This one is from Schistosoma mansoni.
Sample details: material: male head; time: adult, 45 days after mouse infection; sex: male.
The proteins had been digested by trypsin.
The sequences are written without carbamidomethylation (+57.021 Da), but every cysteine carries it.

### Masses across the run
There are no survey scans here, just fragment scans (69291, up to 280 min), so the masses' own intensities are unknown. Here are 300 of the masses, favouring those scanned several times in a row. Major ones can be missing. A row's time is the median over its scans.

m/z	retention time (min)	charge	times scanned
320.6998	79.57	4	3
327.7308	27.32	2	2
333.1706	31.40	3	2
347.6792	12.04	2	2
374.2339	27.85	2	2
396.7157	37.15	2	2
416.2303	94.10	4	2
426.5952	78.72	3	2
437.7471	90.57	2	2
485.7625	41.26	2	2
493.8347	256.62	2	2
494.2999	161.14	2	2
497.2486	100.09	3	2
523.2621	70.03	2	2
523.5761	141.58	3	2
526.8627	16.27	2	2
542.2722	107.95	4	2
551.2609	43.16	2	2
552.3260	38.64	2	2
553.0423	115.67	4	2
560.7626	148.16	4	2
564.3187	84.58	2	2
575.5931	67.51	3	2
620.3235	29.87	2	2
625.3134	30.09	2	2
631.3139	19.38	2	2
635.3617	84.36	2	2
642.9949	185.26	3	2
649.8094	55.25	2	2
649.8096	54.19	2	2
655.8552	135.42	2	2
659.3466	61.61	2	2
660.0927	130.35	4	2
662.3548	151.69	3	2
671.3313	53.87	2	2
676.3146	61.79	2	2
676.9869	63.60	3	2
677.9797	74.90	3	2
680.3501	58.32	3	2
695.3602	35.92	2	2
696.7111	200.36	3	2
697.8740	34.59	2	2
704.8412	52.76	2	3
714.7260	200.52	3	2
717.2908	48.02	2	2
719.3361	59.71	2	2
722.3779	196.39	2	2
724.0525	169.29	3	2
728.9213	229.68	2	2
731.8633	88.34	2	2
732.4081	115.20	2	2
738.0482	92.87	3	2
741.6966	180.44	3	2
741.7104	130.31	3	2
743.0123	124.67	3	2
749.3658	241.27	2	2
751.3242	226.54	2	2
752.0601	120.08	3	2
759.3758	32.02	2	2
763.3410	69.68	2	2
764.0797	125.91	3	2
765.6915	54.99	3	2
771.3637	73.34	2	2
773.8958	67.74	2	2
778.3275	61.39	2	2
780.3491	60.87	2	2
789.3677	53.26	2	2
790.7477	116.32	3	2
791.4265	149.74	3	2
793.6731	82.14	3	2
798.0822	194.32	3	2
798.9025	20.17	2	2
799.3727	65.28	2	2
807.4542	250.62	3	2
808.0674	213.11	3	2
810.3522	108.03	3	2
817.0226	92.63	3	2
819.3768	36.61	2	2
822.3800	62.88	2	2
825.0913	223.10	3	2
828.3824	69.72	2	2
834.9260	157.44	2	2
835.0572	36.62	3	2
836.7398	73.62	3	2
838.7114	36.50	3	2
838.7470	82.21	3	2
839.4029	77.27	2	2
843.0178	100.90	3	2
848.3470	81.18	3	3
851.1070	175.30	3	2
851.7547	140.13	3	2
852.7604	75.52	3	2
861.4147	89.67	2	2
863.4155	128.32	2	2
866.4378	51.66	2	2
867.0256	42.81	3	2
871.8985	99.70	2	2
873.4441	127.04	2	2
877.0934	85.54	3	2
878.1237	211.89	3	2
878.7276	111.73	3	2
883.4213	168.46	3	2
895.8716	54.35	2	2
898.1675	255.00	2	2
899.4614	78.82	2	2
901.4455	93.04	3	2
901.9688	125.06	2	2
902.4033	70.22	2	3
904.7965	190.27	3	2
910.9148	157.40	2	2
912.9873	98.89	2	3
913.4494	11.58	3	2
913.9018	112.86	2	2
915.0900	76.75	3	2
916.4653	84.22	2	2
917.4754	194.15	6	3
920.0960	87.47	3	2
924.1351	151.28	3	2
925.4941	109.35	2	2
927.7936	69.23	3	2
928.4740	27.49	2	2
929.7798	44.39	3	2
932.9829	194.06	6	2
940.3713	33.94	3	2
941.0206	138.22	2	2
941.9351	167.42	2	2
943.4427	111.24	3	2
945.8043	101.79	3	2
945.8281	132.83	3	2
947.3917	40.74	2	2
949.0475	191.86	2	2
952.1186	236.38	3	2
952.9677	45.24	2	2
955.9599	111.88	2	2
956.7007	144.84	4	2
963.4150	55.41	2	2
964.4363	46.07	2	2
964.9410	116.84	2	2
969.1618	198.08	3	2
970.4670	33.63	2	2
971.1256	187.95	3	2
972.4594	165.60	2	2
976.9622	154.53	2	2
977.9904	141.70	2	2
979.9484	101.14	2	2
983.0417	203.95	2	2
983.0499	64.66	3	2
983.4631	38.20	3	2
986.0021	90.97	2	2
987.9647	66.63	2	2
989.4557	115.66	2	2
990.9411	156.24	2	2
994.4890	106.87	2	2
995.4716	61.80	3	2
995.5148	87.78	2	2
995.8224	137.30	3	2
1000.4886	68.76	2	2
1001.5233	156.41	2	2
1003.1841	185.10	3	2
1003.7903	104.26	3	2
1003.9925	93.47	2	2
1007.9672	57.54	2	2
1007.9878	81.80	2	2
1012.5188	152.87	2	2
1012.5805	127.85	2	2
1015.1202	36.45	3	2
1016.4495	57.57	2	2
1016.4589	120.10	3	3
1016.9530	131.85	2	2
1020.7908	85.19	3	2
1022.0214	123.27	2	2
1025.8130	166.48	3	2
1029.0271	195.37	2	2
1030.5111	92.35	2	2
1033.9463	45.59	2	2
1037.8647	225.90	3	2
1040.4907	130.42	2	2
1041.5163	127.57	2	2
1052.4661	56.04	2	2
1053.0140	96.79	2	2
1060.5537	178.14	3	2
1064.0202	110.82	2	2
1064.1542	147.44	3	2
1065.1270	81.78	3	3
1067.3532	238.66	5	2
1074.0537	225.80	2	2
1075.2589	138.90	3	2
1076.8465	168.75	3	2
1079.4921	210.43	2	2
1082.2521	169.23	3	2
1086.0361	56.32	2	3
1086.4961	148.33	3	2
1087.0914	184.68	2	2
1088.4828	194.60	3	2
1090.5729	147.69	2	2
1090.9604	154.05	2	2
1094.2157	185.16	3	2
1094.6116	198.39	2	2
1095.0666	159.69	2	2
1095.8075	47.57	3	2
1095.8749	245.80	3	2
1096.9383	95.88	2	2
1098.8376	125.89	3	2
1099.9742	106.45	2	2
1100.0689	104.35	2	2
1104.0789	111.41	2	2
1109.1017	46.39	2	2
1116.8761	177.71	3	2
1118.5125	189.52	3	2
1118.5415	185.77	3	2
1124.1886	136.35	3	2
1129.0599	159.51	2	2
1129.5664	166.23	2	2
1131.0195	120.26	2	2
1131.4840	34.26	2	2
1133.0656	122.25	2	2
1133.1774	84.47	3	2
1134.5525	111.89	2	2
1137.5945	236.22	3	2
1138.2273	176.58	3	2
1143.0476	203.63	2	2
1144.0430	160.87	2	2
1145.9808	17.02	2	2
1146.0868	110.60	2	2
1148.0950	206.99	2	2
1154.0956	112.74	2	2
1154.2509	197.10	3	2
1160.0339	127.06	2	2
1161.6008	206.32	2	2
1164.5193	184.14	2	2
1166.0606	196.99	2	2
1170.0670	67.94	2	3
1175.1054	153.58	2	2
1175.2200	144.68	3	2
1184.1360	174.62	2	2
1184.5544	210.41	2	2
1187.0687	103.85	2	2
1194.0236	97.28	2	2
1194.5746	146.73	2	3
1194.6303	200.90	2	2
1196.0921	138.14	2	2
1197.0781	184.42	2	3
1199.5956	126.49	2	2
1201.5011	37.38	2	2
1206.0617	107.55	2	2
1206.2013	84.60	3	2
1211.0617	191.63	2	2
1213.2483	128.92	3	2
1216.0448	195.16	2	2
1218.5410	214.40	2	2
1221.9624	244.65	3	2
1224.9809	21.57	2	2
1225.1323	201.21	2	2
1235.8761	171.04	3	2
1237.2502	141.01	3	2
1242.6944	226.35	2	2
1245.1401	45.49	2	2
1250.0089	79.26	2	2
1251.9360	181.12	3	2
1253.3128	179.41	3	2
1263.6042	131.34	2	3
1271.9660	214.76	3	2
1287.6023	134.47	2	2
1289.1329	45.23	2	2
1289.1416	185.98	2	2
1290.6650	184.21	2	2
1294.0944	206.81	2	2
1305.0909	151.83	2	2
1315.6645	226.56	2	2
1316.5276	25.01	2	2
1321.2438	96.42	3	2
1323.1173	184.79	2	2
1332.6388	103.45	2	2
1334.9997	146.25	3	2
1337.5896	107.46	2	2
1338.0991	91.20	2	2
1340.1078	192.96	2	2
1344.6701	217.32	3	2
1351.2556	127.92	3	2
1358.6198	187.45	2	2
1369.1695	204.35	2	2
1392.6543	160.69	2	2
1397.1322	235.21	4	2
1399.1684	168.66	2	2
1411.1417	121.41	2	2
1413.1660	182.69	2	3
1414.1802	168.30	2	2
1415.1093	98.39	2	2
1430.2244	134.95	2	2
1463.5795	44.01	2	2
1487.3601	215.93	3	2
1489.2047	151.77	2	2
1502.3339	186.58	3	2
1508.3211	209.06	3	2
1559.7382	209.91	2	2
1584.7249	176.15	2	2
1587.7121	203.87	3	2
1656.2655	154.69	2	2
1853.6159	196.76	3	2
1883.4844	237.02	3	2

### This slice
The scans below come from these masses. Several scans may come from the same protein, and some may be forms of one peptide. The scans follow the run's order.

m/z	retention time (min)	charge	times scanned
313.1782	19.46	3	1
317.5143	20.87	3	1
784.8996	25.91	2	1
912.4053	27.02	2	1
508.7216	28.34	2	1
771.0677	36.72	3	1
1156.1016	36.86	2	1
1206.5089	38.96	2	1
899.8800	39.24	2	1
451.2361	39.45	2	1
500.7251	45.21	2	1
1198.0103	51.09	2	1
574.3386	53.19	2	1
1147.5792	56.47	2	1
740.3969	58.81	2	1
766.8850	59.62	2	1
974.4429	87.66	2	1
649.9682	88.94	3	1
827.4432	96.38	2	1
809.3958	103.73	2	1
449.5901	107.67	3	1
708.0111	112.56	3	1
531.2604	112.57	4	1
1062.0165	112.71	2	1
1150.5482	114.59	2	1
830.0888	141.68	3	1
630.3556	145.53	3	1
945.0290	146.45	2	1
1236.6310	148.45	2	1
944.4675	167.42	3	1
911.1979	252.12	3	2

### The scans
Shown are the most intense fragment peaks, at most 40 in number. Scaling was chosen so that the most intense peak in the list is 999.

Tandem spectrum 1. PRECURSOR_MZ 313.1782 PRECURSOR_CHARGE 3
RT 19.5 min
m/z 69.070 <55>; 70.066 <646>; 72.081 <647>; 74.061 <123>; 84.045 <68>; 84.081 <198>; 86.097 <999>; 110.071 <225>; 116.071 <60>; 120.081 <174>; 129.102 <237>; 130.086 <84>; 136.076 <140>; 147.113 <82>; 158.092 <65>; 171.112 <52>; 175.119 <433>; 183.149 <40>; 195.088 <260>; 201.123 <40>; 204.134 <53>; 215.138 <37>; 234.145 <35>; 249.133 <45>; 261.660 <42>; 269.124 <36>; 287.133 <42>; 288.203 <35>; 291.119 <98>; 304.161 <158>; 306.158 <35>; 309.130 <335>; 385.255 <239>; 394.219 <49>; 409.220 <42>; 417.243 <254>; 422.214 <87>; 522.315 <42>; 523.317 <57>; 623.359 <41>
Peaks accounted for:
y1 +R	175.119
y2 +E	304.161
y3 +I	417.243
b2 +GH	195.088
b3 +N	309.130
b4 +I	422.214
y1-17	158.092
y2-17	287.133
b3-18	291.119
a4	394.219
immonium V	72.081
immonium E-18	84.045
immonium L/I	86.097
immonium H	110.071
Rank 1: GHNIVIER
ID confidence: almost certain
From: Venom allergen-like protein 6 (Sm-VAL 6, Q1XAN2)

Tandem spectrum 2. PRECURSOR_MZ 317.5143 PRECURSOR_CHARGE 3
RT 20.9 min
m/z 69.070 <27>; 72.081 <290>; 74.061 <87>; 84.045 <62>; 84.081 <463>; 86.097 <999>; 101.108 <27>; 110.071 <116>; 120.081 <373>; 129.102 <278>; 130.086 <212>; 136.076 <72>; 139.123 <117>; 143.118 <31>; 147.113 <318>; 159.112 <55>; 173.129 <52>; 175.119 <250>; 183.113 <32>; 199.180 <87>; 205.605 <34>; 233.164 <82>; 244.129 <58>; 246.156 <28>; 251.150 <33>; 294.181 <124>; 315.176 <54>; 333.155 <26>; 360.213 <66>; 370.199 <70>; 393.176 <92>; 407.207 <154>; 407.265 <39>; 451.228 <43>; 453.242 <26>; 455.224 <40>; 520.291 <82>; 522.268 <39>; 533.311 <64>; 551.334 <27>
Peaks accounted for:
y1 +K	147.113
y1^2+	74.061
y2 +F	294.181
y3 +L	407.265
b2 +KD	244.129
y1-18	129.102
y1-17	130.086
b4-18	455.224
a1	101.108
immonium Q-17	84.045
immonium K-17	84.081
immonium L/I	86.097
immonium F	120.081
Rank 1: KDQTALFK
ID confidence: almost certain
From: Putative vesicle-associated membrane protein (Vamp) (G4VKP4)

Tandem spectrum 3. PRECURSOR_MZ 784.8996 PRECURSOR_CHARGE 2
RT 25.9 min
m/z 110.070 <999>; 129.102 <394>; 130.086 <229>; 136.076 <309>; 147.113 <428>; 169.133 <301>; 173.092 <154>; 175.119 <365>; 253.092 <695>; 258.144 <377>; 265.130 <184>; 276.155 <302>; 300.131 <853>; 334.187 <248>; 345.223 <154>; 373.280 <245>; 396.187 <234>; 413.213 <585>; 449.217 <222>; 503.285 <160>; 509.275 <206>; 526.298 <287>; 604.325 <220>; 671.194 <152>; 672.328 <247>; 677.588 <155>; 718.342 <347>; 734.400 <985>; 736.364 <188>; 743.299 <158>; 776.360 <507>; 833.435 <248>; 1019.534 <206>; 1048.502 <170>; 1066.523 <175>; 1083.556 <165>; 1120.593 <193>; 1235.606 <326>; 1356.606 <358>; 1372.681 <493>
Peaks accounted for:
y1 +K	147.113
y2 +E	276.155
y4 +NI	503.285
y5 +T	604.325
y7 +TQ	833.435
y9 +SV	1019.534
y10 +T	1120.593
y11 +D	1235.606
y12 +H	1372.681
b3 +PVH	334.187
b4 +D	449.217
b7 +TSV	736.364
b10 +TQT	1066.523
y1-18	129.102
y1-17	130.086
y2-18	258.144
b7-18	718.342
b10-18	1048.502
a2	169.133
int HD	253.092
immonium H	110.070
Rank 1: PVHDTSVTQTNIEK
ID confidence: almost certain
From: Putative vesicle-associated membrane protein (Vamp) (G4VKP4)

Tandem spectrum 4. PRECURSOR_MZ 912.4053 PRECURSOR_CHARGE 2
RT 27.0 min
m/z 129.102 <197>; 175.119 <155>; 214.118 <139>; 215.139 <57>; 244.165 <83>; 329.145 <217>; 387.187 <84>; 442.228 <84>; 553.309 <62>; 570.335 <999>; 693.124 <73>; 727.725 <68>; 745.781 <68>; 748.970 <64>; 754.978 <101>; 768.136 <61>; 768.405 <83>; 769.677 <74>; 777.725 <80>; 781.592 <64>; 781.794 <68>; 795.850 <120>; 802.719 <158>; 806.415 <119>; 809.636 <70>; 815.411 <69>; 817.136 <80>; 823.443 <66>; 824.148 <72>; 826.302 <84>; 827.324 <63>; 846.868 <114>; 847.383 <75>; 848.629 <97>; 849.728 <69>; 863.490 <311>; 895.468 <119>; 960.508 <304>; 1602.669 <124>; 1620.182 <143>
Peaks accounted for:
b5	570.335
y1-18	129.102
y13-18^2+	846.868
Rank 1: LLQSQCDFQFCSYK
ID confidence: less likely
From: Autophagy-related protein 9 (A0A3Q0KPQ8), if the peptide is right

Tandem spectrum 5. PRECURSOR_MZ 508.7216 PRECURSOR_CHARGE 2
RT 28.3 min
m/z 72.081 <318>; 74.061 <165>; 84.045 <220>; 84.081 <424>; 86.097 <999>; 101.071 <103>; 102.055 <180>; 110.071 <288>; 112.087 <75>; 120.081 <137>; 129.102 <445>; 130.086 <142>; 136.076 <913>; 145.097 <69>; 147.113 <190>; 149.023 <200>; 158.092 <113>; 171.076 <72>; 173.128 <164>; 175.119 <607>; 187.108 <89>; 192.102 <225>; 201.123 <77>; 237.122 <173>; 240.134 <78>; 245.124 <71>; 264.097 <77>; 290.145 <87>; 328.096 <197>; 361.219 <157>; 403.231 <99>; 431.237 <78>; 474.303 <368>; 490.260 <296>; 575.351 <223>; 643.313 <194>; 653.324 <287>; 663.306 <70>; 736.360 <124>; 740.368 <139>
Peaks accounted for:
y1 +R	175.119
y2 +D	290.145
y3 +L	403.231
y4 +S	490.260
y5 +Y	653.324
y1-17	158.092
y4-17^2+	237.122
y6-64	736.360
a1	102.055
int SL-28	173.128
int SL	201.123
immonium E-18	84.045
immonium L/I	86.097
immonium R-17	112.087
immonium Y	136.076
Rank 1: ESM[+15.9949]YSLDR
ID confidence: almost certain
From: Venom allergen-like protein 6 (Sm-VAL 6, Q1XAN2)

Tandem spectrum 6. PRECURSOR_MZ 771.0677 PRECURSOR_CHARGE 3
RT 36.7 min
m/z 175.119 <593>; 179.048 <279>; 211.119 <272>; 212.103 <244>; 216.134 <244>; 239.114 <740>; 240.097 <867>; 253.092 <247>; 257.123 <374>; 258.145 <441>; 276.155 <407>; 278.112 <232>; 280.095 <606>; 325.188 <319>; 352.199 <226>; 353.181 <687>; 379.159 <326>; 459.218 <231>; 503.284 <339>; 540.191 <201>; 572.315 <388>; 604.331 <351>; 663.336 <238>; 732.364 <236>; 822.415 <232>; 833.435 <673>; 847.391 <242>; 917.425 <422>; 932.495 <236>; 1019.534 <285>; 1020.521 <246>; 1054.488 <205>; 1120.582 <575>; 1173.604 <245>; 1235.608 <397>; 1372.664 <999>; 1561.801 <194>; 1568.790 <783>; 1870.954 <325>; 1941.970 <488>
Compared with scan 3, the neutral mass is about 742.40 Da heavier. Recurring here: that scan's y2, y4, y5, y7, y9, y10, y11 and y12.
Peaks accounted for:
y2 +EK	276.155
y4 +NI	503.284
y5 +T	604.331
y7 +TQ	833.435
y8 +V	932.495
y9 +S	1019.534
y10 +T	1120.582
y11 +D	1235.608
y12 +H	1372.664
y14 +PV	1568.790
y17 +SSK	1870.954
y18 +A	1941.970
b2 +QQ	257.123
y2-18	258.145
b2-18	239.114
b2-17	240.097
b3-18	352.199
b3-17	353.181
b11-18	1173.604
b15-18	1561.801
int SK	216.134
int HD	253.092
Rank 1: QQIASSKPVHDTSVTQTNIEK
ID confidence: almost certain
From: Putative vesicle-associated membrane protein (Vamp) (G4VKP4)

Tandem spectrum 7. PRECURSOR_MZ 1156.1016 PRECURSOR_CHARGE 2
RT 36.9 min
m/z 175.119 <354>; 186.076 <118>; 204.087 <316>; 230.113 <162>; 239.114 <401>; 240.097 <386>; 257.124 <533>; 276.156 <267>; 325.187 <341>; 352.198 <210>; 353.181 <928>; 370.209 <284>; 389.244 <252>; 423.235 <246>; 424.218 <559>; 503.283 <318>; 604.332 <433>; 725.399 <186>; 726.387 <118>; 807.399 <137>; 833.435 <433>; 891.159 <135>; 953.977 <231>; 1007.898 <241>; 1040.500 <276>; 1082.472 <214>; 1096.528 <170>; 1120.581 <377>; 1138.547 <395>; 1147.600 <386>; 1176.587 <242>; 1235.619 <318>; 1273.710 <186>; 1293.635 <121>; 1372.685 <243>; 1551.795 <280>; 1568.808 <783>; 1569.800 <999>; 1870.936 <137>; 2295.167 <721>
The same neutral mass as scan 6, in a different charge state and at about the same time. Recurring here: that scan's y4, y5, y7, y10, y11, y12, y14 and y17.
Peaks accounted for:
y2 +EK	276.156
y3 +I	389.244
y4 +N	503.283
y5 +T	604.332
y7 +TQ	833.435
y10 +TSV	1120.581
y11 +D	1235.619
y12 +H	1372.685
y14 +PV	1568.808
y17 +SSK	1870.936
b2 +QQ	257.124
b3 +I	370.209
y14-17	1551.795
b2-18	239.114
b2-17	240.097
b3-18	352.198
b3-17	353.181
b4-18	423.235
b4-17	424.218
b7-18	725.399
b7-17	726.387
precursor-17^2+	1147.600
int TQ	230.113
y14 13C	1569.800
Rank 1: QQIASSKPVHDTSVTQTNIEK
ID confidence: almost certain
From: Putative vesicle-associated membrane protein (Vamp) (G4VKP4)

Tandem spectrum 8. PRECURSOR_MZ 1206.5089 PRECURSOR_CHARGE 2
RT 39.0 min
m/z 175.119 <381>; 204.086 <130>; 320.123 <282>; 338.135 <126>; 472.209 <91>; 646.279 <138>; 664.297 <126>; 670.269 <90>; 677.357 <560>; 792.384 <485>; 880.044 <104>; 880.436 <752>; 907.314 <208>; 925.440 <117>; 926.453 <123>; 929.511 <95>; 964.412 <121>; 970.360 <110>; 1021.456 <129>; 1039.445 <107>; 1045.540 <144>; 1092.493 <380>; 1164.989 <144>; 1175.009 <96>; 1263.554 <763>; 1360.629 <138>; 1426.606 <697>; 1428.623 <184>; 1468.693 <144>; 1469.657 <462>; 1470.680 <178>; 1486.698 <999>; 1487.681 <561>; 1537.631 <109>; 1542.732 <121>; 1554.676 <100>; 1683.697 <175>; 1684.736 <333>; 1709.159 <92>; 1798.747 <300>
Peaks accounted for:
y1 +R	175.119
y6	677.357
y7 +D	792.384
y9 +ND	1021.456
y10 +A	1092.493
y12 +GN	1263.554
y13 +Y	1426.606
y14 +Q	1554.676
y16 +DE	1798.747
b3 +SSY	338.135
b3-18	320.123
b6-64	664.297
Rank 1: SSYM[+15.9949]KDEQYGNANDDNSSTLR with an M+1 precursor
ID confidence: almost certain
From: Venom allergen-like protein 6 (Sm-VAL 6, Q1XAN2)

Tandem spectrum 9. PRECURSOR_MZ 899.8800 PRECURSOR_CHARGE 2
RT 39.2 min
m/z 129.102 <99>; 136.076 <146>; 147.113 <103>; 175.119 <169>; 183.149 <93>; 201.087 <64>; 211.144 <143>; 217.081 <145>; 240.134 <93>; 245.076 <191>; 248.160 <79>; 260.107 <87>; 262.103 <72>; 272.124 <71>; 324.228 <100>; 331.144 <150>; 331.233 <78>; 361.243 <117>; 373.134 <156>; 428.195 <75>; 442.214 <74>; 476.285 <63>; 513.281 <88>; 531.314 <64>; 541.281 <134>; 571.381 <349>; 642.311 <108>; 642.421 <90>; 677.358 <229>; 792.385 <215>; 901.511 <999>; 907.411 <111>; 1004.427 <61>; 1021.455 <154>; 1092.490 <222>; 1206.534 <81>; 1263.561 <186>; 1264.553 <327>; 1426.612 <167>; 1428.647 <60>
Peaks accounted for:
y1 +R	175.119
y4 +STL	476.285
y6 +NS	677.358
y7 +D	792.385
y8 +D	907.411
y9 +N	1021.455
y10 +A	1092.490
y11 +N	1206.534
y12 +G	1263.561
y13 +Y	1426.612
b2 +DE	245.076
b3 +Q	373.134
y9-17	1004.427
a2	217.081
immonium Y	136.076
Rank 1: DEQYGNANDDNSSTLR
ID confidence: almost certain
From: Venom allergen-like protein 6 (Sm-VAL 6, Q1XAN2)

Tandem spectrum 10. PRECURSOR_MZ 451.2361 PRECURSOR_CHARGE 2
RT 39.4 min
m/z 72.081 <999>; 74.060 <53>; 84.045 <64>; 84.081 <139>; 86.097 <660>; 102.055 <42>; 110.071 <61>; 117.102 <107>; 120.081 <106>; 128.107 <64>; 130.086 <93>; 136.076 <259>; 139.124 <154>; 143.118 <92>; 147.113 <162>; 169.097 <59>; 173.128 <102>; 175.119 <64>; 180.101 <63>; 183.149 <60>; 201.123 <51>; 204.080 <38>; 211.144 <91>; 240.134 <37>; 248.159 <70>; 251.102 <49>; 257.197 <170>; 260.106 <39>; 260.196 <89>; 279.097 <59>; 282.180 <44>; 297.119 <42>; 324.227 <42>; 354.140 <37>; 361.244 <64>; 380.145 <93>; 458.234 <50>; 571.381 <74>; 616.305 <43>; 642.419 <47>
Peaks accounted for:
y1 +K	147.113
y2 +L	260.196
b2 +VT	201.123
y1-17	130.086
a2	173.128
int DY-28	251.102
int DY	279.097
int TDY	380.145
immonium V	72.081
immonium T	74.060
immonium K-17	84.081
immonium L/I	86.097
immonium Y	136.076
Rank 1: VTDYYLK
ID confidence: highly likely
From: Putative vesicle-associated membrane protein (Vamp) (G4VKP4)

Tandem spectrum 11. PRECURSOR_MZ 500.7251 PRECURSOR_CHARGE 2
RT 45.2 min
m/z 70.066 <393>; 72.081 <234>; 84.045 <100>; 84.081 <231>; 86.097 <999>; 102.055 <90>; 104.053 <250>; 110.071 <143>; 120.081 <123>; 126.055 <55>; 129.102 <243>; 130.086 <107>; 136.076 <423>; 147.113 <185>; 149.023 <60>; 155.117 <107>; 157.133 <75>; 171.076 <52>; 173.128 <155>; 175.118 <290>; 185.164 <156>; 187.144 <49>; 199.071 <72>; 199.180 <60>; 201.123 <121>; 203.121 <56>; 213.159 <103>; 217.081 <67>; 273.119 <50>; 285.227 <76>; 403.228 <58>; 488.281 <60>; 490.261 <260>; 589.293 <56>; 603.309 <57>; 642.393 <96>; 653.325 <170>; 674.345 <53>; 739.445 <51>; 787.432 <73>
Compared with scan 5, the neutral mass is about 15.99 Da lighter. The peaks in common include that scan's y1, y3, y4 and y5.
Peaks accounted for:
y1 +R	175.118
y3 +LD	403.228
y4 +S	490.261
y5 +Y	653.325
b2 +ES	217.081
y2-17	273.119
b2-18	199.071
a1	102.055
int SL-28	173.128
int SL	201.123
immonium E-18	84.045
immonium L/I	86.097
immonium M	104.053
immonium Y	136.076
Rank 1: ESMYSLDR
ID confidence: almost certain
From: Venom allergen-like protein 6 (Sm-VAL 6, Q1XAN2)

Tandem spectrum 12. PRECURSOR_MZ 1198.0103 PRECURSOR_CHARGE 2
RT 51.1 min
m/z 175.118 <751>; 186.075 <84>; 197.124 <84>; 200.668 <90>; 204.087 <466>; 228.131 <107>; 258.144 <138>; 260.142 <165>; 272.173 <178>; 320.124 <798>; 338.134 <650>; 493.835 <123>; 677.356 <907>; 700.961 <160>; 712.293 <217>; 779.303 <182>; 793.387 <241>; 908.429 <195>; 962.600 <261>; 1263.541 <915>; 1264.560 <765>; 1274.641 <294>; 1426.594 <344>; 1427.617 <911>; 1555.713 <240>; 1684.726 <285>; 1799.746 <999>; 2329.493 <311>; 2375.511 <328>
Relative to scan 9, this peptide measures about 596.26 Da heavier. The peaks in common include that scan's y1, y6, y12 and y13.
Peaks accounted for:
y1 +R	175.118
y6	677.356
y12	1263.541
y13 +Y	1426.594
b3 +SSY	338.134
b6 +MKD	712.293
b3-18	320.124
int MK	260.142
Rank 1: SSYMKDEQYGNANDDNSSTLR
ID confidence: highly likely
From: Venom allergen-like protein 6 (Sm-VAL 6, Q1XAN2)

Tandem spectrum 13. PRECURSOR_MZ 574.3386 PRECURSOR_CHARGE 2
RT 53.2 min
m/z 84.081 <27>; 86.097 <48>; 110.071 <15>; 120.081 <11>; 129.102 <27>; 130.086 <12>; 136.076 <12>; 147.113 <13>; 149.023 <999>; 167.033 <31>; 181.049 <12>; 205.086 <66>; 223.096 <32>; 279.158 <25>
Peaks accounted for:
y1 +K	147.113
y1-18	129.102
y1-17	130.086
immonium K-17	84.081
immonium L/I	86.097
immonium F	120.081
Rank 1: LFEKLQEIK
ID confidence: about even
From: Kinesin-like protein (A0A5K4EC87), if the peptide is right

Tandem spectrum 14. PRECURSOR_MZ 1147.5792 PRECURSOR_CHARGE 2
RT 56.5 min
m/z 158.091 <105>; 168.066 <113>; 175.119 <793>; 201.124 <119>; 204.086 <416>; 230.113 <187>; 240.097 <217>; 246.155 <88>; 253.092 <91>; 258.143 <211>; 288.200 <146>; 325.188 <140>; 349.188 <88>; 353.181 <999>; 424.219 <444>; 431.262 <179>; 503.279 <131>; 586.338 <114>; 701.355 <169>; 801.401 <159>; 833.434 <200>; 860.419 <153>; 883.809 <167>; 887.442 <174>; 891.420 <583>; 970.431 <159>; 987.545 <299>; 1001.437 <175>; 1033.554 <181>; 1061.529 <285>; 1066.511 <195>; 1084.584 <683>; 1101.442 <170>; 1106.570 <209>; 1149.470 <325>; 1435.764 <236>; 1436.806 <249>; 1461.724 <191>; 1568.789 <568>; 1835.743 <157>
Relative to scan 6, the neutral mass is about 17.04 Da lighter. The peaks in common include that scan's y4, y7 and y14.
Peaks accounted for:
y4	503.279
y7 +TQT	833.434
y14	1568.789
b2 +[-17.0265]-QQ	240.097
b3 +I	353.181
b4 +A	424.219
b14	1461.724
y2-18	258.143
b17-18^2+	887.442
a3	325.188
Rank 1: [-17.0265]-QQIASSKPVHDTSVTQTNIEK
ID confidence: highly likely
From: Putative vesicle-associated membrane protein (Vamp) (G4VKP4)

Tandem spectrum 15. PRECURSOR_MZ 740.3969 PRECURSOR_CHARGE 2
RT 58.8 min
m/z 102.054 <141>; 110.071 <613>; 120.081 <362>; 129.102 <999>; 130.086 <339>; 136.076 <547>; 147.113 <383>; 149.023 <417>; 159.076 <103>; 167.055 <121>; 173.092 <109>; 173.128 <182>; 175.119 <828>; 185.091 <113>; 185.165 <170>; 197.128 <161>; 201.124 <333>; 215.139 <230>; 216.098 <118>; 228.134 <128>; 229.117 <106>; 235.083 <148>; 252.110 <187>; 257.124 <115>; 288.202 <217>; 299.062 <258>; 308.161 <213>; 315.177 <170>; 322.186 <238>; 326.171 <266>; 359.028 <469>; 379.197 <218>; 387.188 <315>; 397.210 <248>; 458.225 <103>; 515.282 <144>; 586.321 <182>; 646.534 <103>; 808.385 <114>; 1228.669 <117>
Peaks accounted for:
y1 +R	175.119
y2 +L	288.202
y11	1228.669
b2 +NH	252.110
b2-17	235.083
immonium H	110.071
immonium F	120.081
Rank 1: NHTGTHVLNFALR
ID confidence: about even
From: Alanine--tRNA ligase (G4VNT2), if the peptide is right

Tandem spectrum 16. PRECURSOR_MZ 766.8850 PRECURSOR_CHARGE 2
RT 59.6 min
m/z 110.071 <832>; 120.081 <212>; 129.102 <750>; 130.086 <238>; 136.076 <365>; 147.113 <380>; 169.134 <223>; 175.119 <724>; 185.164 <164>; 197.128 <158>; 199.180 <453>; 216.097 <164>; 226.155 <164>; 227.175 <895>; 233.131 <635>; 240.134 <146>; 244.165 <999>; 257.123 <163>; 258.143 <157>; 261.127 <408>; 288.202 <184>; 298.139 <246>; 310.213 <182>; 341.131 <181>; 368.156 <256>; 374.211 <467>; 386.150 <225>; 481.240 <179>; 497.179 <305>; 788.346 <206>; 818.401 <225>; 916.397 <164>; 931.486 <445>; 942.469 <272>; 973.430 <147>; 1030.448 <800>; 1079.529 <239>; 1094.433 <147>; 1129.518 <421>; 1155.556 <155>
Peaks accounted for:
y1 +K	147.113
y2 +P	244.165
b2 +M[+15.9949]L	261.127
b3 +I	374.211
y1-18	129.102
y1-17	130.086
y2-18	226.155
b2-64	197.128
b3-64	310.213
a2	233.131
int SAV-18	240.134
int SAV	258.143
Rank 1: M[+15.9949]LIQSAVASEGADPK
ID confidence: highly likely
From: Putative vesicle-associated membrane protein (Vamp) (G4VKP4)

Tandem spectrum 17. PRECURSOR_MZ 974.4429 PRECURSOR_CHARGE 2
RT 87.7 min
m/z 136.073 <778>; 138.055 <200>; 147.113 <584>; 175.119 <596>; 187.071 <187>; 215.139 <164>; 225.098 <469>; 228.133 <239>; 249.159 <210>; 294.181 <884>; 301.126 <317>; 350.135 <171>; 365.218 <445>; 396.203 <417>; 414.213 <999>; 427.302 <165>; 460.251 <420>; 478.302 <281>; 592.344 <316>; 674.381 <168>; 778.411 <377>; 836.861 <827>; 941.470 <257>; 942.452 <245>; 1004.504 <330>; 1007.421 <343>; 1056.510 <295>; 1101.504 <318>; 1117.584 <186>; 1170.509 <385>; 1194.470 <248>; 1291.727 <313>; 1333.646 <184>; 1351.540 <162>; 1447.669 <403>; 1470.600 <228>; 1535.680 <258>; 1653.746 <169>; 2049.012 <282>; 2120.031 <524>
Peaks accounted for:
y1 +K	147.113
y2 +F	294.181
y3 +A	365.218
y4 +L	478.302
y5 +N	592.344
y7 +GE	778.411
y8 +Y	941.470
b3 +LYH	414.213
b8	1007.421
b12	1470.600
b3-18	396.203
a2	249.159
int GE	187.071
int HS	225.098
int NL	228.133
int YGE	350.135
immonium Y	136.073
Rank 1: LYHSNYNDYGENLAFK
ID confidence: almost certain
From: Venom allergen-like protein 6 (Sm-VAL 6, Q1XAN2)

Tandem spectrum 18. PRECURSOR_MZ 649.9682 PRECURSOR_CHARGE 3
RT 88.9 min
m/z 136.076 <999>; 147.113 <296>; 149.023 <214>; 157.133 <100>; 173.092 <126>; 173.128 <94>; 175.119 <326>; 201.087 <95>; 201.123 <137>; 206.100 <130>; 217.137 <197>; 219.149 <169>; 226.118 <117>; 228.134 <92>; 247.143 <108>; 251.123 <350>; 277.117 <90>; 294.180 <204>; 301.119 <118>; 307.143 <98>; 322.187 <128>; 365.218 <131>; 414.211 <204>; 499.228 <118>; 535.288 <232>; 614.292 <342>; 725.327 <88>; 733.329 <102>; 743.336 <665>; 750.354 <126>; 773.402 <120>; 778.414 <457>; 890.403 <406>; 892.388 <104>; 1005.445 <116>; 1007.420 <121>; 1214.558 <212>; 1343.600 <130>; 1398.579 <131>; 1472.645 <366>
Same neutral mass as scan 17, in a different charge state. Shared peaks include scan 17's b3, b8, y1, y2, y3 and y7.
Peaks accounted for:
y1 +K	147.113
y2 +F	294.180
y3 +A	365.218
y7	778.414
b3 +LYH	414.211
b4^2+ +S	251.123
b7 +NYN	892.388
b8 +D	1007.420
immonium Y	136.076
Rank 1: LYHSNYNDYGENLAFK
ID confidence: almost certain
From: Venom allergen-like protein 6 (Sm-VAL 6, Q1XAN2)

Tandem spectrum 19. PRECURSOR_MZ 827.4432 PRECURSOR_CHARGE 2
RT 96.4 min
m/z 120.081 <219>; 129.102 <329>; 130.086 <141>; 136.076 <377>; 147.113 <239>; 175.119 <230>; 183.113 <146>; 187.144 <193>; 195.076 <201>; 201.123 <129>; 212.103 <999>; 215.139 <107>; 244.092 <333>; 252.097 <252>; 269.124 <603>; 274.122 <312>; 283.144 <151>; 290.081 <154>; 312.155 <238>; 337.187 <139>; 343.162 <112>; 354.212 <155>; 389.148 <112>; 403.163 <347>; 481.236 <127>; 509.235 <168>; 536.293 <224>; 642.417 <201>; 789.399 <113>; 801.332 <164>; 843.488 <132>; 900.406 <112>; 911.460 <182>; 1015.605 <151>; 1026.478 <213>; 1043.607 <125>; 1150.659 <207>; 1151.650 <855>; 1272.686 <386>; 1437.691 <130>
Peaks accounted for:
y1 +K	147.113
y12	1272.686
b2 +NP	212.103
b3 +G	269.124
y1-18	129.102
y1-17	130.086
y10-17^2+	536.293
b2-17	195.076
b3-17	252.097
Rank 1: NPGIPSTNQASDVLLK
ID confidence: highly likely
From: U1-type domain-containing protein (A0A5K4F754)
Likely co-fragmented peptide: RPAPNPPIVTPNTVDSTQISGYR, 3+, precursor 827.44. Ions: y1 175.119, b8 843.488, y8 911.460, b10 1043.607, y13 1437.691

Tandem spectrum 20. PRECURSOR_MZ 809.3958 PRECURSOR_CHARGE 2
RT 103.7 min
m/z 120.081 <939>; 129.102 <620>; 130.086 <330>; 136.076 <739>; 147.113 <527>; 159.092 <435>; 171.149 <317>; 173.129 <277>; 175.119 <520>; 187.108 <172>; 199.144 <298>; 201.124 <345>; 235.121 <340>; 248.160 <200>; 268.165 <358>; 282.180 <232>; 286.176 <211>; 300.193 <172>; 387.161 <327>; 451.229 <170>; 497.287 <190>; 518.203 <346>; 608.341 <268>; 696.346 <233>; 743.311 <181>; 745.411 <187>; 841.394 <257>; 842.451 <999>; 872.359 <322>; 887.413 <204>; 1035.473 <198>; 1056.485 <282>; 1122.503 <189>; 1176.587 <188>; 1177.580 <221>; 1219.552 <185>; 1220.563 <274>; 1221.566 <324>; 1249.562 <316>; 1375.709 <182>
Peaks accounted for:
y1 +K	147.113
y5	608.341
y6 +H	745.411
y7 +P	842.451
y1-18	129.102
y1-17	130.086
y3-17	300.193
int PHYQGI	696.346
immonium F	120.081
immonium Y	136.076
immonium W	159.092
Rank 1: GDFGWNVPHYQGIK
ID confidence: highly likely
From: Venom allergen-like protein 6 (Sm-VAL 6, Q1XAN2)

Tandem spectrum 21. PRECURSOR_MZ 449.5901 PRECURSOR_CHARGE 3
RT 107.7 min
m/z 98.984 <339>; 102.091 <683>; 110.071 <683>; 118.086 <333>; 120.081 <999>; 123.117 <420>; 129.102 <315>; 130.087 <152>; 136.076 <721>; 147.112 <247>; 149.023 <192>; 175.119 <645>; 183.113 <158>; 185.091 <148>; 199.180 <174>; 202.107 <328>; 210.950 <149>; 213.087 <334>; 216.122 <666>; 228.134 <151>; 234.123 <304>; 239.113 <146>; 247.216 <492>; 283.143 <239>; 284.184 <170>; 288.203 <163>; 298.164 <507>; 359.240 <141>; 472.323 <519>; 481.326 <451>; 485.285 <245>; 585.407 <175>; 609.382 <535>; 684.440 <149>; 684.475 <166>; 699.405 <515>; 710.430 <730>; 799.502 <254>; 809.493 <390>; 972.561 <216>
Peaks accounted for:
y1 +R	175.119
y3 +IA	359.240
y4 +L	472.323
y5 +H	609.382
y6 +T	710.430
y7 +V	809.493
y8 +Y	972.561
b2 +IN	228.134
immonium H	110.071
immonium F	120.081
immonium Y	136.076
Rank 1: INFYVTHLIAR
ID confidence: almost certain
From: sphingomyelin phosphodiesterase (G4LZ71)

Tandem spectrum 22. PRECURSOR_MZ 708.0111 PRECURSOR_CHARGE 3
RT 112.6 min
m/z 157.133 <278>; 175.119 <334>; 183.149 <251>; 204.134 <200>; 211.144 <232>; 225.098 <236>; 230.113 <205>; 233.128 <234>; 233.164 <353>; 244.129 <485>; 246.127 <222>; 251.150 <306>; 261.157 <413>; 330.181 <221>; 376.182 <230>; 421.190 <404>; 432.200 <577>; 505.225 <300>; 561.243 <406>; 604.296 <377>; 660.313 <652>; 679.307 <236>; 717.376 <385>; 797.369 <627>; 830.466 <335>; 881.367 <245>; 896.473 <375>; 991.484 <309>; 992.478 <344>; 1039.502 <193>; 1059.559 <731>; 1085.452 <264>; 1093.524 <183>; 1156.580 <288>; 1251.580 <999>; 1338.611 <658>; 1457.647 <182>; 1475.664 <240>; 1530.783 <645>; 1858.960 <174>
Peaks accounted for:
y1 +R	175.119
y3 +PC	432.200
y4 +E	561.243
y5 +V	660.313
y6 +H	797.369
y8 +EL	1039.502
y10 +PD	1251.580
y11 +S	1338.611
y12 +H	1475.664
b2 +LF	261.157
b3 +C	421.190
y12-18	1457.647
a2	233.164
int HS	225.098
int LH	251.150
Rank 1: LFCILHSPDELHVEPCR
ID confidence: almost certain
From: Putative vesicle-associated membrane protein (Vamp) (G4VKP4)

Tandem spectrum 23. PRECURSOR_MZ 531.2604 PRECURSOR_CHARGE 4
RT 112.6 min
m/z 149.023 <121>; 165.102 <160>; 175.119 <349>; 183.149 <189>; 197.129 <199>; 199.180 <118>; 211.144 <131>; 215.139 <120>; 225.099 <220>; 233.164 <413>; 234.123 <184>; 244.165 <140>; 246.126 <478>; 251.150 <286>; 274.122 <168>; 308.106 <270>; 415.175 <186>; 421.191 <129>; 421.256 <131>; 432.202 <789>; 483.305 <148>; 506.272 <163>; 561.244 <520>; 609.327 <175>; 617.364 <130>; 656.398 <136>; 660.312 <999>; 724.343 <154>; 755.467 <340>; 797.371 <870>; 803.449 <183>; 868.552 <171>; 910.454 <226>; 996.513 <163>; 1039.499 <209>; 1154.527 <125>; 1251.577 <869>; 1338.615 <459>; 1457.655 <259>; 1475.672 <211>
The same neutral mass as scan 22, in a different charge state and at about the same time. Recurring here: scan 22's y3, y4, y5, y6, y8, y10, y11 and y12.
Peaks accounted for:
y1 +R	175.119
y3 +PC	432.202
y4 +E	561.244
y5 +V	660.312
y6 +H	797.371
y7 +L	910.454
y8 +E	1039.499
y9 +D	1154.527
y10 +P	1251.577
y11 +S	1338.615
y12 +H	1475.672
b3 +LFC	421.191
y3-17	415.175
y12-18	1457.655
a2	233.164
int HS	225.099
int CI-28	246.126
int LH	251.150
int CI	274.122
int FC	308.106
Rank 1: LFCILHSPDELHVEPCR
ID confidence: almost certain
From: Putative vesicle-associated membrane protein (Vamp) (G4VKP4)

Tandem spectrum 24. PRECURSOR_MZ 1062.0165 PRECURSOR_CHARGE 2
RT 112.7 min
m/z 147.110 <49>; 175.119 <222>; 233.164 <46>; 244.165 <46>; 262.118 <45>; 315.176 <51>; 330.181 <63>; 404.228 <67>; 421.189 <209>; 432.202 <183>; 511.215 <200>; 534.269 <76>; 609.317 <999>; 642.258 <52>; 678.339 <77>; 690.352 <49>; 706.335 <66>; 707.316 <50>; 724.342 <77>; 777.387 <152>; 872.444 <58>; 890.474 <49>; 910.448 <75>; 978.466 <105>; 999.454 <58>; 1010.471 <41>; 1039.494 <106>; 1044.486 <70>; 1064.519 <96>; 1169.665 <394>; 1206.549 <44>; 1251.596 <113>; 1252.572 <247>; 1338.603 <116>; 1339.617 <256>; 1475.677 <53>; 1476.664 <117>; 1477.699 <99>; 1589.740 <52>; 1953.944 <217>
Peaks accounted for:
y1 +R	175.119
y3 +PC	432.202
y7	910.448
y8 +E	1039.494
y10 +PD	1251.596
y11 +S	1338.603
y12 +H	1475.677
b3 +LFC	421.189
b4 +I	534.269
a2	233.164
y11 13C	1339.617
Rank 1: LFCILHSPDELHVEPCR with an M+1 precursor
ID confidence: almost certain
From: Putative vesicle-associated membrane protein (Vamp) (G4VKP4)

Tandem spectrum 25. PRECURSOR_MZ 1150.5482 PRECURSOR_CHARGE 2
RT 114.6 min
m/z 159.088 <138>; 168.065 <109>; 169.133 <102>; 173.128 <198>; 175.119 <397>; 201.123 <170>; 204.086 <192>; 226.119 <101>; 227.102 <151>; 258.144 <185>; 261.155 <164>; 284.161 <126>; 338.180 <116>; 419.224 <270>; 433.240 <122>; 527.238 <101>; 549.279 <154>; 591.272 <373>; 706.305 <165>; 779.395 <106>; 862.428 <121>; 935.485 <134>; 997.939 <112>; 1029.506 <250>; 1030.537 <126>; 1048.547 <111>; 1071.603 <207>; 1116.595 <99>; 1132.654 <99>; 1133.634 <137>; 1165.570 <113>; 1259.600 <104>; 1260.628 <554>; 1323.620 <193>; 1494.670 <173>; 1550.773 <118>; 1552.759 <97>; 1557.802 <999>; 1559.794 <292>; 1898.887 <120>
Peaks accounted for:
y4	433.240
b2 +SL	201.123
b3 +H	338.180
b13	1494.670
y2-17	258.144
y11-18	1260.628
a2	173.128
Rank 1: SLHGCPELQLDEDLM[+15.9949]ISAQK
ID confidence: about even
From: Venom allergen-like protein 6 (Sm-VAL 6, Q1XAN2), if the peptide is right

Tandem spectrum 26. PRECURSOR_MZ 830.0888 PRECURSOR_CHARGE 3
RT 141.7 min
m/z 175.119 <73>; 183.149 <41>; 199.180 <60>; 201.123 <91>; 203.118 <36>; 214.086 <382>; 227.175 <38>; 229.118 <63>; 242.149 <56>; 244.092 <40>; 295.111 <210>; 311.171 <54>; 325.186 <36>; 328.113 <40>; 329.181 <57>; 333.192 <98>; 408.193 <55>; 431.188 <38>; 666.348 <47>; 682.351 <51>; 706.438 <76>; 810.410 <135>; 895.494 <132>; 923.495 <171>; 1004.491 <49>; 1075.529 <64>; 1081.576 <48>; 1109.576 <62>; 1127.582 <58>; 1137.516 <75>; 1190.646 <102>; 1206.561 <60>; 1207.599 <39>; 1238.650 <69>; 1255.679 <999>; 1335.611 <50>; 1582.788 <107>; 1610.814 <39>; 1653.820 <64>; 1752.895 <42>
Peaks accounted for:
y2 +WK	333.192
y10	1255.679
y13 +PDD	1582.788
y14 +A	1653.820
y15 +V	1752.895
b2 +FM[+15.9949]	295.111
b3 +I	408.193
y10-17	1238.650
int SI	201.123
int IQ	242.149
int IQS-18	311.171
int PDD	328.113
int IQS	329.181
int PRPTTE	682.351
Rank 1: FM[+15.9949]IQSIVAPDDPRPTTEQLWK
ID confidence: highly likely
From: Putative vesicle-associated membrane protein (Vamp) (G4VKP4)

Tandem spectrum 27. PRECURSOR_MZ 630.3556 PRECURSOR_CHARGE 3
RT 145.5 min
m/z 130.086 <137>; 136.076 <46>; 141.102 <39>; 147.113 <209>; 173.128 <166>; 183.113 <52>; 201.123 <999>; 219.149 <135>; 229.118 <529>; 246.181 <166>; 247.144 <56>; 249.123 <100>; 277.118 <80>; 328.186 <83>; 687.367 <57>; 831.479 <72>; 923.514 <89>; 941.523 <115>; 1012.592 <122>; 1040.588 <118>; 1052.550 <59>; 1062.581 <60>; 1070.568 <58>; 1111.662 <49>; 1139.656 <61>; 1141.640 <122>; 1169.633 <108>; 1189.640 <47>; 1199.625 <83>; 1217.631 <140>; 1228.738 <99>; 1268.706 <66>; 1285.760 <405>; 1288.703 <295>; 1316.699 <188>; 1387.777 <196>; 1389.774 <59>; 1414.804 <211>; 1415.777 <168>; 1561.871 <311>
Peaks accounted for:
y1 +K	147.113
y2 +V	246.181
y3^2+ +V	173.128
y11	1228.738
y12 +G	1285.760
y13 +E	1414.804
y14 +F	1561.871
b2 +DL	229.118
b3 +V	328.186
y1-17	130.086
a2	201.123
int VF-28	219.149
int VF	247.144
int FE-28	249.123
int FE	277.118
Rank 1: DLVFEGPFVRPVTSVVK
ID confidence: almost certain
From: Putative vesicle-associated membrane protein (Vamp) (G4VKP4)

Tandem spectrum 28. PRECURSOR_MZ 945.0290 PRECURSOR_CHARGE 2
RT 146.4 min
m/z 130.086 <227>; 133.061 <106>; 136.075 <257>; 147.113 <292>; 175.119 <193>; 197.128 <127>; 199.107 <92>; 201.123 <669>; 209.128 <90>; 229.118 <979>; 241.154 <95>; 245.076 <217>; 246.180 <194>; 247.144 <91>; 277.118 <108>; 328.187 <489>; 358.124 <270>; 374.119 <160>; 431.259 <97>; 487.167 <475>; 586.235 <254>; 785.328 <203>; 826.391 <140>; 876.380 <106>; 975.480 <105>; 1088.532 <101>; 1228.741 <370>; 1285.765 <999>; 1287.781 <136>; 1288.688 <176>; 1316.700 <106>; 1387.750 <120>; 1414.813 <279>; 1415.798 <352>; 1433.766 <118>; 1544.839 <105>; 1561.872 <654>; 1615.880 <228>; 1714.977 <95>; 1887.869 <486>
The same neutral mass as scan 27, in a different charge state. Recurring here: scan 27's b2, b3, y1, y2, y11, y12, y13 and y14.
Peaks accounted for:
y1 +K	147.113
y2 +V	246.180
y11	1228.741
y12 +G	1285.765
y13 +E	1414.813
y14 +F	1561.872
b2 +DL	229.118
b3 +V	328.187
y1-17	130.086
a2	201.123
int PV	197.128
int VF	247.144
int FE	277.118
Rank 1: DLVFEGPFVRPVTSVVK
ID confidence: almost certain
From: Putative vesicle-associated membrane protein (Vamp) (G4VKP4)

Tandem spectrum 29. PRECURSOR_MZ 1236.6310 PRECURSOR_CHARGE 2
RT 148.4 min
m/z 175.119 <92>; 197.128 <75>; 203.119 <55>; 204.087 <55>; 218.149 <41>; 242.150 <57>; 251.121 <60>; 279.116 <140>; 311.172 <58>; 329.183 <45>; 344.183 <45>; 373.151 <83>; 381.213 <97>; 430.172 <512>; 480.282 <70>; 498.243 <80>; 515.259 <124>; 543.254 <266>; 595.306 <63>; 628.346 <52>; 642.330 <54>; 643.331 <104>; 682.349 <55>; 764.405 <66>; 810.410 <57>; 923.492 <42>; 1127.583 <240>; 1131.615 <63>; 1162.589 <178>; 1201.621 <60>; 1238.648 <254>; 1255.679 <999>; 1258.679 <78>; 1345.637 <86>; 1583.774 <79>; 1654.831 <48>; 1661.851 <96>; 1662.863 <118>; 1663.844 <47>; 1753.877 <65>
Peaks accounted for:
y10	1255.679
y10^2+	628.346
b2 +FM	279.116
y10-17	1238.648
a2	251.121
int IQS-18	311.172
int IQS	329.183
int PRPTTE	682.349
Rank 1: FMIQSIVAPDDPRPTTEQLWK
ID confidence: about even
From: Putative vesicle-associated membrane protein (Vamp) (G4VKP4), if the peptide is right

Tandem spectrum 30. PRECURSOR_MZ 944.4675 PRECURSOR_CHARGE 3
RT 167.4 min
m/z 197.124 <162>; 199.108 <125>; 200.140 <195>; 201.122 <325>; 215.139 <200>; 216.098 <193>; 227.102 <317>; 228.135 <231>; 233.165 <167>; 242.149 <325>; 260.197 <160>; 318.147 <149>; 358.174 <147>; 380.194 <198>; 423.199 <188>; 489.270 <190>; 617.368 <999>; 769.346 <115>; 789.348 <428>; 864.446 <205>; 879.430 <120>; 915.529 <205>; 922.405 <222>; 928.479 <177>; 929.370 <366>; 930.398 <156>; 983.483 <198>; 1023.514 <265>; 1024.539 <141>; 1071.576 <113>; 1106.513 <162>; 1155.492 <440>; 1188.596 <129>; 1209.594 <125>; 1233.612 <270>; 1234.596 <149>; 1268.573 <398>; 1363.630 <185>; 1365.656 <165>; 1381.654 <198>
Peaks accounted for:
y2 +LK	260.197
y5 +PPY	617.368
y9	1023.514
b3 +EIH	380.194
b6 +PYE	769.346
b7 +C	929.370
b9 +PE	1155.492
b10 +I	1268.573
b11 +I	1381.654
y11-17	1233.612
b11-18	1363.630
a2	215.139
int PE-28	199.108
int LN-28	200.140
int IS	201.122
int PE	227.102
int LN	228.135
int GYP	318.147
Rank 1: EIHPYECPEIISLNIEGGYPPYLK
ID confidence: highly likely
From: Divalent cation tolerance cuta-related (G4VBZ2)

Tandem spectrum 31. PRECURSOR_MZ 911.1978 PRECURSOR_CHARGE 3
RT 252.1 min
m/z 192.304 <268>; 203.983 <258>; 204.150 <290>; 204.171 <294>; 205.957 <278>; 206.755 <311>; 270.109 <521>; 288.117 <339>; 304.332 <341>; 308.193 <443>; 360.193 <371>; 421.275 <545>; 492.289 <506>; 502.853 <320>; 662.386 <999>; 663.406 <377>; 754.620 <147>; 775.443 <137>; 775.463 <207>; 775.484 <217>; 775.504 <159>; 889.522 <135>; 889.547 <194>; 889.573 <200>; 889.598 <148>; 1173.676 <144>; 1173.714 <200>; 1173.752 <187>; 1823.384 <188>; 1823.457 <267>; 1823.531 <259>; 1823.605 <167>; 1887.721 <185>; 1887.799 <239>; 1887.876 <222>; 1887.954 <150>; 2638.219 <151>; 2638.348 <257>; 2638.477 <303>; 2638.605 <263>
Peaks accounted for:
y4	492.289
y6 +GL	662.386
y7 +I	775.484
y11	1173.752
b3 +ADT	288.117
b3-18	270.109
int IPP	308.193
int IPPI	421.275
Rank 1: ADTFSNIPPILYLITALIIGLFLGR
ID confidence: about even
From: Putative vesicle-associated membrane protein (Vamp) (G4VKP4), if the peptide is right

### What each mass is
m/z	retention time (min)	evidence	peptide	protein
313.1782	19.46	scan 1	GHNIVIER	Sm-VAL 6
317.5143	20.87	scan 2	KDQTALFK	Putative vesicle-associated membrane protein (Vamp) (G4VKP4)
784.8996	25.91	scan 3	PVHDTSVTQTNIEK	Putative vesicle-associated membrane protein (Vamp) (G4VKP4)
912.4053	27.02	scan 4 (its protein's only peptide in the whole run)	LLQSQCDFQFCSYK (only a guess)	Autophagy-related protein 9 (A0A3Q0KPQ8), if the peptide is right (rests on one peptide)
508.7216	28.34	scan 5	ESM[+15.9949]YSLDR	Sm-VAL 6
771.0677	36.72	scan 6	QQIASSKPVHDTSVTQTNIEK	Putative vesicle-associated membrane protein (Vamp) (G4VKP4)
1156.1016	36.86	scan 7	QQIASSKPVHDTSVTQTNIEK	Putative vesicle-associated membrane protein (Vamp) (G4VKP4)
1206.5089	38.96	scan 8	SSYM[+15.9949]KDEQYGNANDDNSSTLR with an M+1 precursor	Sm-VAL 6
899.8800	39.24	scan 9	DEQYGNANDDNSSTLR	Sm-VAL 6
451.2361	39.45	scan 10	VTDYYLK	Putative vesicle-associated membrane protein (Vamp) (G4VKP4)
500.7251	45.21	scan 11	ESMYSLDR	Sm-VAL 6
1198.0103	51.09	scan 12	SSYMKDEQYGNANDDNSSTLR	Sm-VAL 6
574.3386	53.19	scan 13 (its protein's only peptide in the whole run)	LFEKLQEIK (only a guess)	Kinesin-like protein (A0A5K4EC87), if the peptide is right (rests on one peptide)
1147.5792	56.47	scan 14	[-17.0265]-QQIASSKPVHDTSVTQTNIEK	Putative vesicle-associated membrane protein (Vamp) (G4VKP4)
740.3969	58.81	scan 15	NHTGTHVLNFALR (uncertain)	Alanine--tRNA ligase (G4VNT2), if the peptide is right
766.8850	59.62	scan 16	M[+15.9949]LIQSAVASEGADPK	Putative vesicle-associated membrane protein (Vamp) (G4VKP4)
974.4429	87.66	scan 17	LYHSNYNDYGENLAFK	Sm-VAL 6
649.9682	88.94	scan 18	LYHSNYNDYGENLAFK	Sm-VAL 6
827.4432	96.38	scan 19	NPGIPSTNQASDVLLK	U1-type domain-containing protein (A0A5K4F754)
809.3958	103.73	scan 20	GDFGWNVPHYQGIK	Sm-VAL 6
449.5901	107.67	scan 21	INFYVTHLIAR	sphingomyelin phosphodiesterase (G4LZ71)
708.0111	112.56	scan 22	LFCILHSPDELHVEPCR	Putative vesicle-associated membrane protein (Vamp) (G4VKP4)
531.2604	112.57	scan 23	LFCILHSPDELHVEPCR	Putative vesicle-associated membrane protein (Vamp) (G4VKP4)
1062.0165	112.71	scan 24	LFCILHSPDELHVEPCR with an M+1 precursor	Putative vesicle-associated membrane protein (Vamp) (G4VKP4)
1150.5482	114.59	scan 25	SLHGCPELQLDEDLM[+15.9949]ISAQK (uncertain)	Sm-VAL 6, if the peptide is right
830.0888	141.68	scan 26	FM[+15.9949]IQSIVAPDDPRPTTEQLWK	Putative vesicle-associated membrane protein (Vamp) (G4VKP4)
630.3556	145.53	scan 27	DLVFEGPFVRPVTSVVK	Putative vesicle-associated membrane protein (Vamp) (G4VKP4)
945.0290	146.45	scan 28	DLVFEGPFVRPVTSVVK	Putative vesicle-associated membrane protein (Vamp) (G4VKP4)
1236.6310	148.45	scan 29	FMIQSIVAPDDPRPTTEQLWK (uncertain)	Putative vesicle-associated membrane protein (Vamp) (G4VKP4), if the peptide is right
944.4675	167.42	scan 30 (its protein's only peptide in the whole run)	EIHPYECPEIISLNIEGGYPPYLK	Divalent cation tolerance cuta-related (G4VBZ2) (rests on one peptide)
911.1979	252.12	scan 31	ADTFSNIPPILYLITALIIGLFLGR (uncertain)	Putative vesicle-associated membrane protein (Vamp) (G4VKP4), if the peptide is right

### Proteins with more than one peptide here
- Scans 1, 5, 8, 9, 11, 12, 17, 18 and 20: 6 peptides of Venom allergen-like protein 6 (Sm-VAL 6, Q1XAN2). These scans cover residues 49-64, 138-151, 182-189, 383-403 and 422-429 of its 434 residues. Scan 25 may belong here too.
- Scans 2, 3, 6, 7, 10, 14, 16, 22, 23, 24, 26, 27 and 28: 8 peptides of Putative vesicle-associated membrane protein (Vamp) (G4VKP4). These scans cover residues 89-109, 121-154, 211-233, 237-243 and 260-280 of its 363 residues. Scans 29 and 31 may belong here too.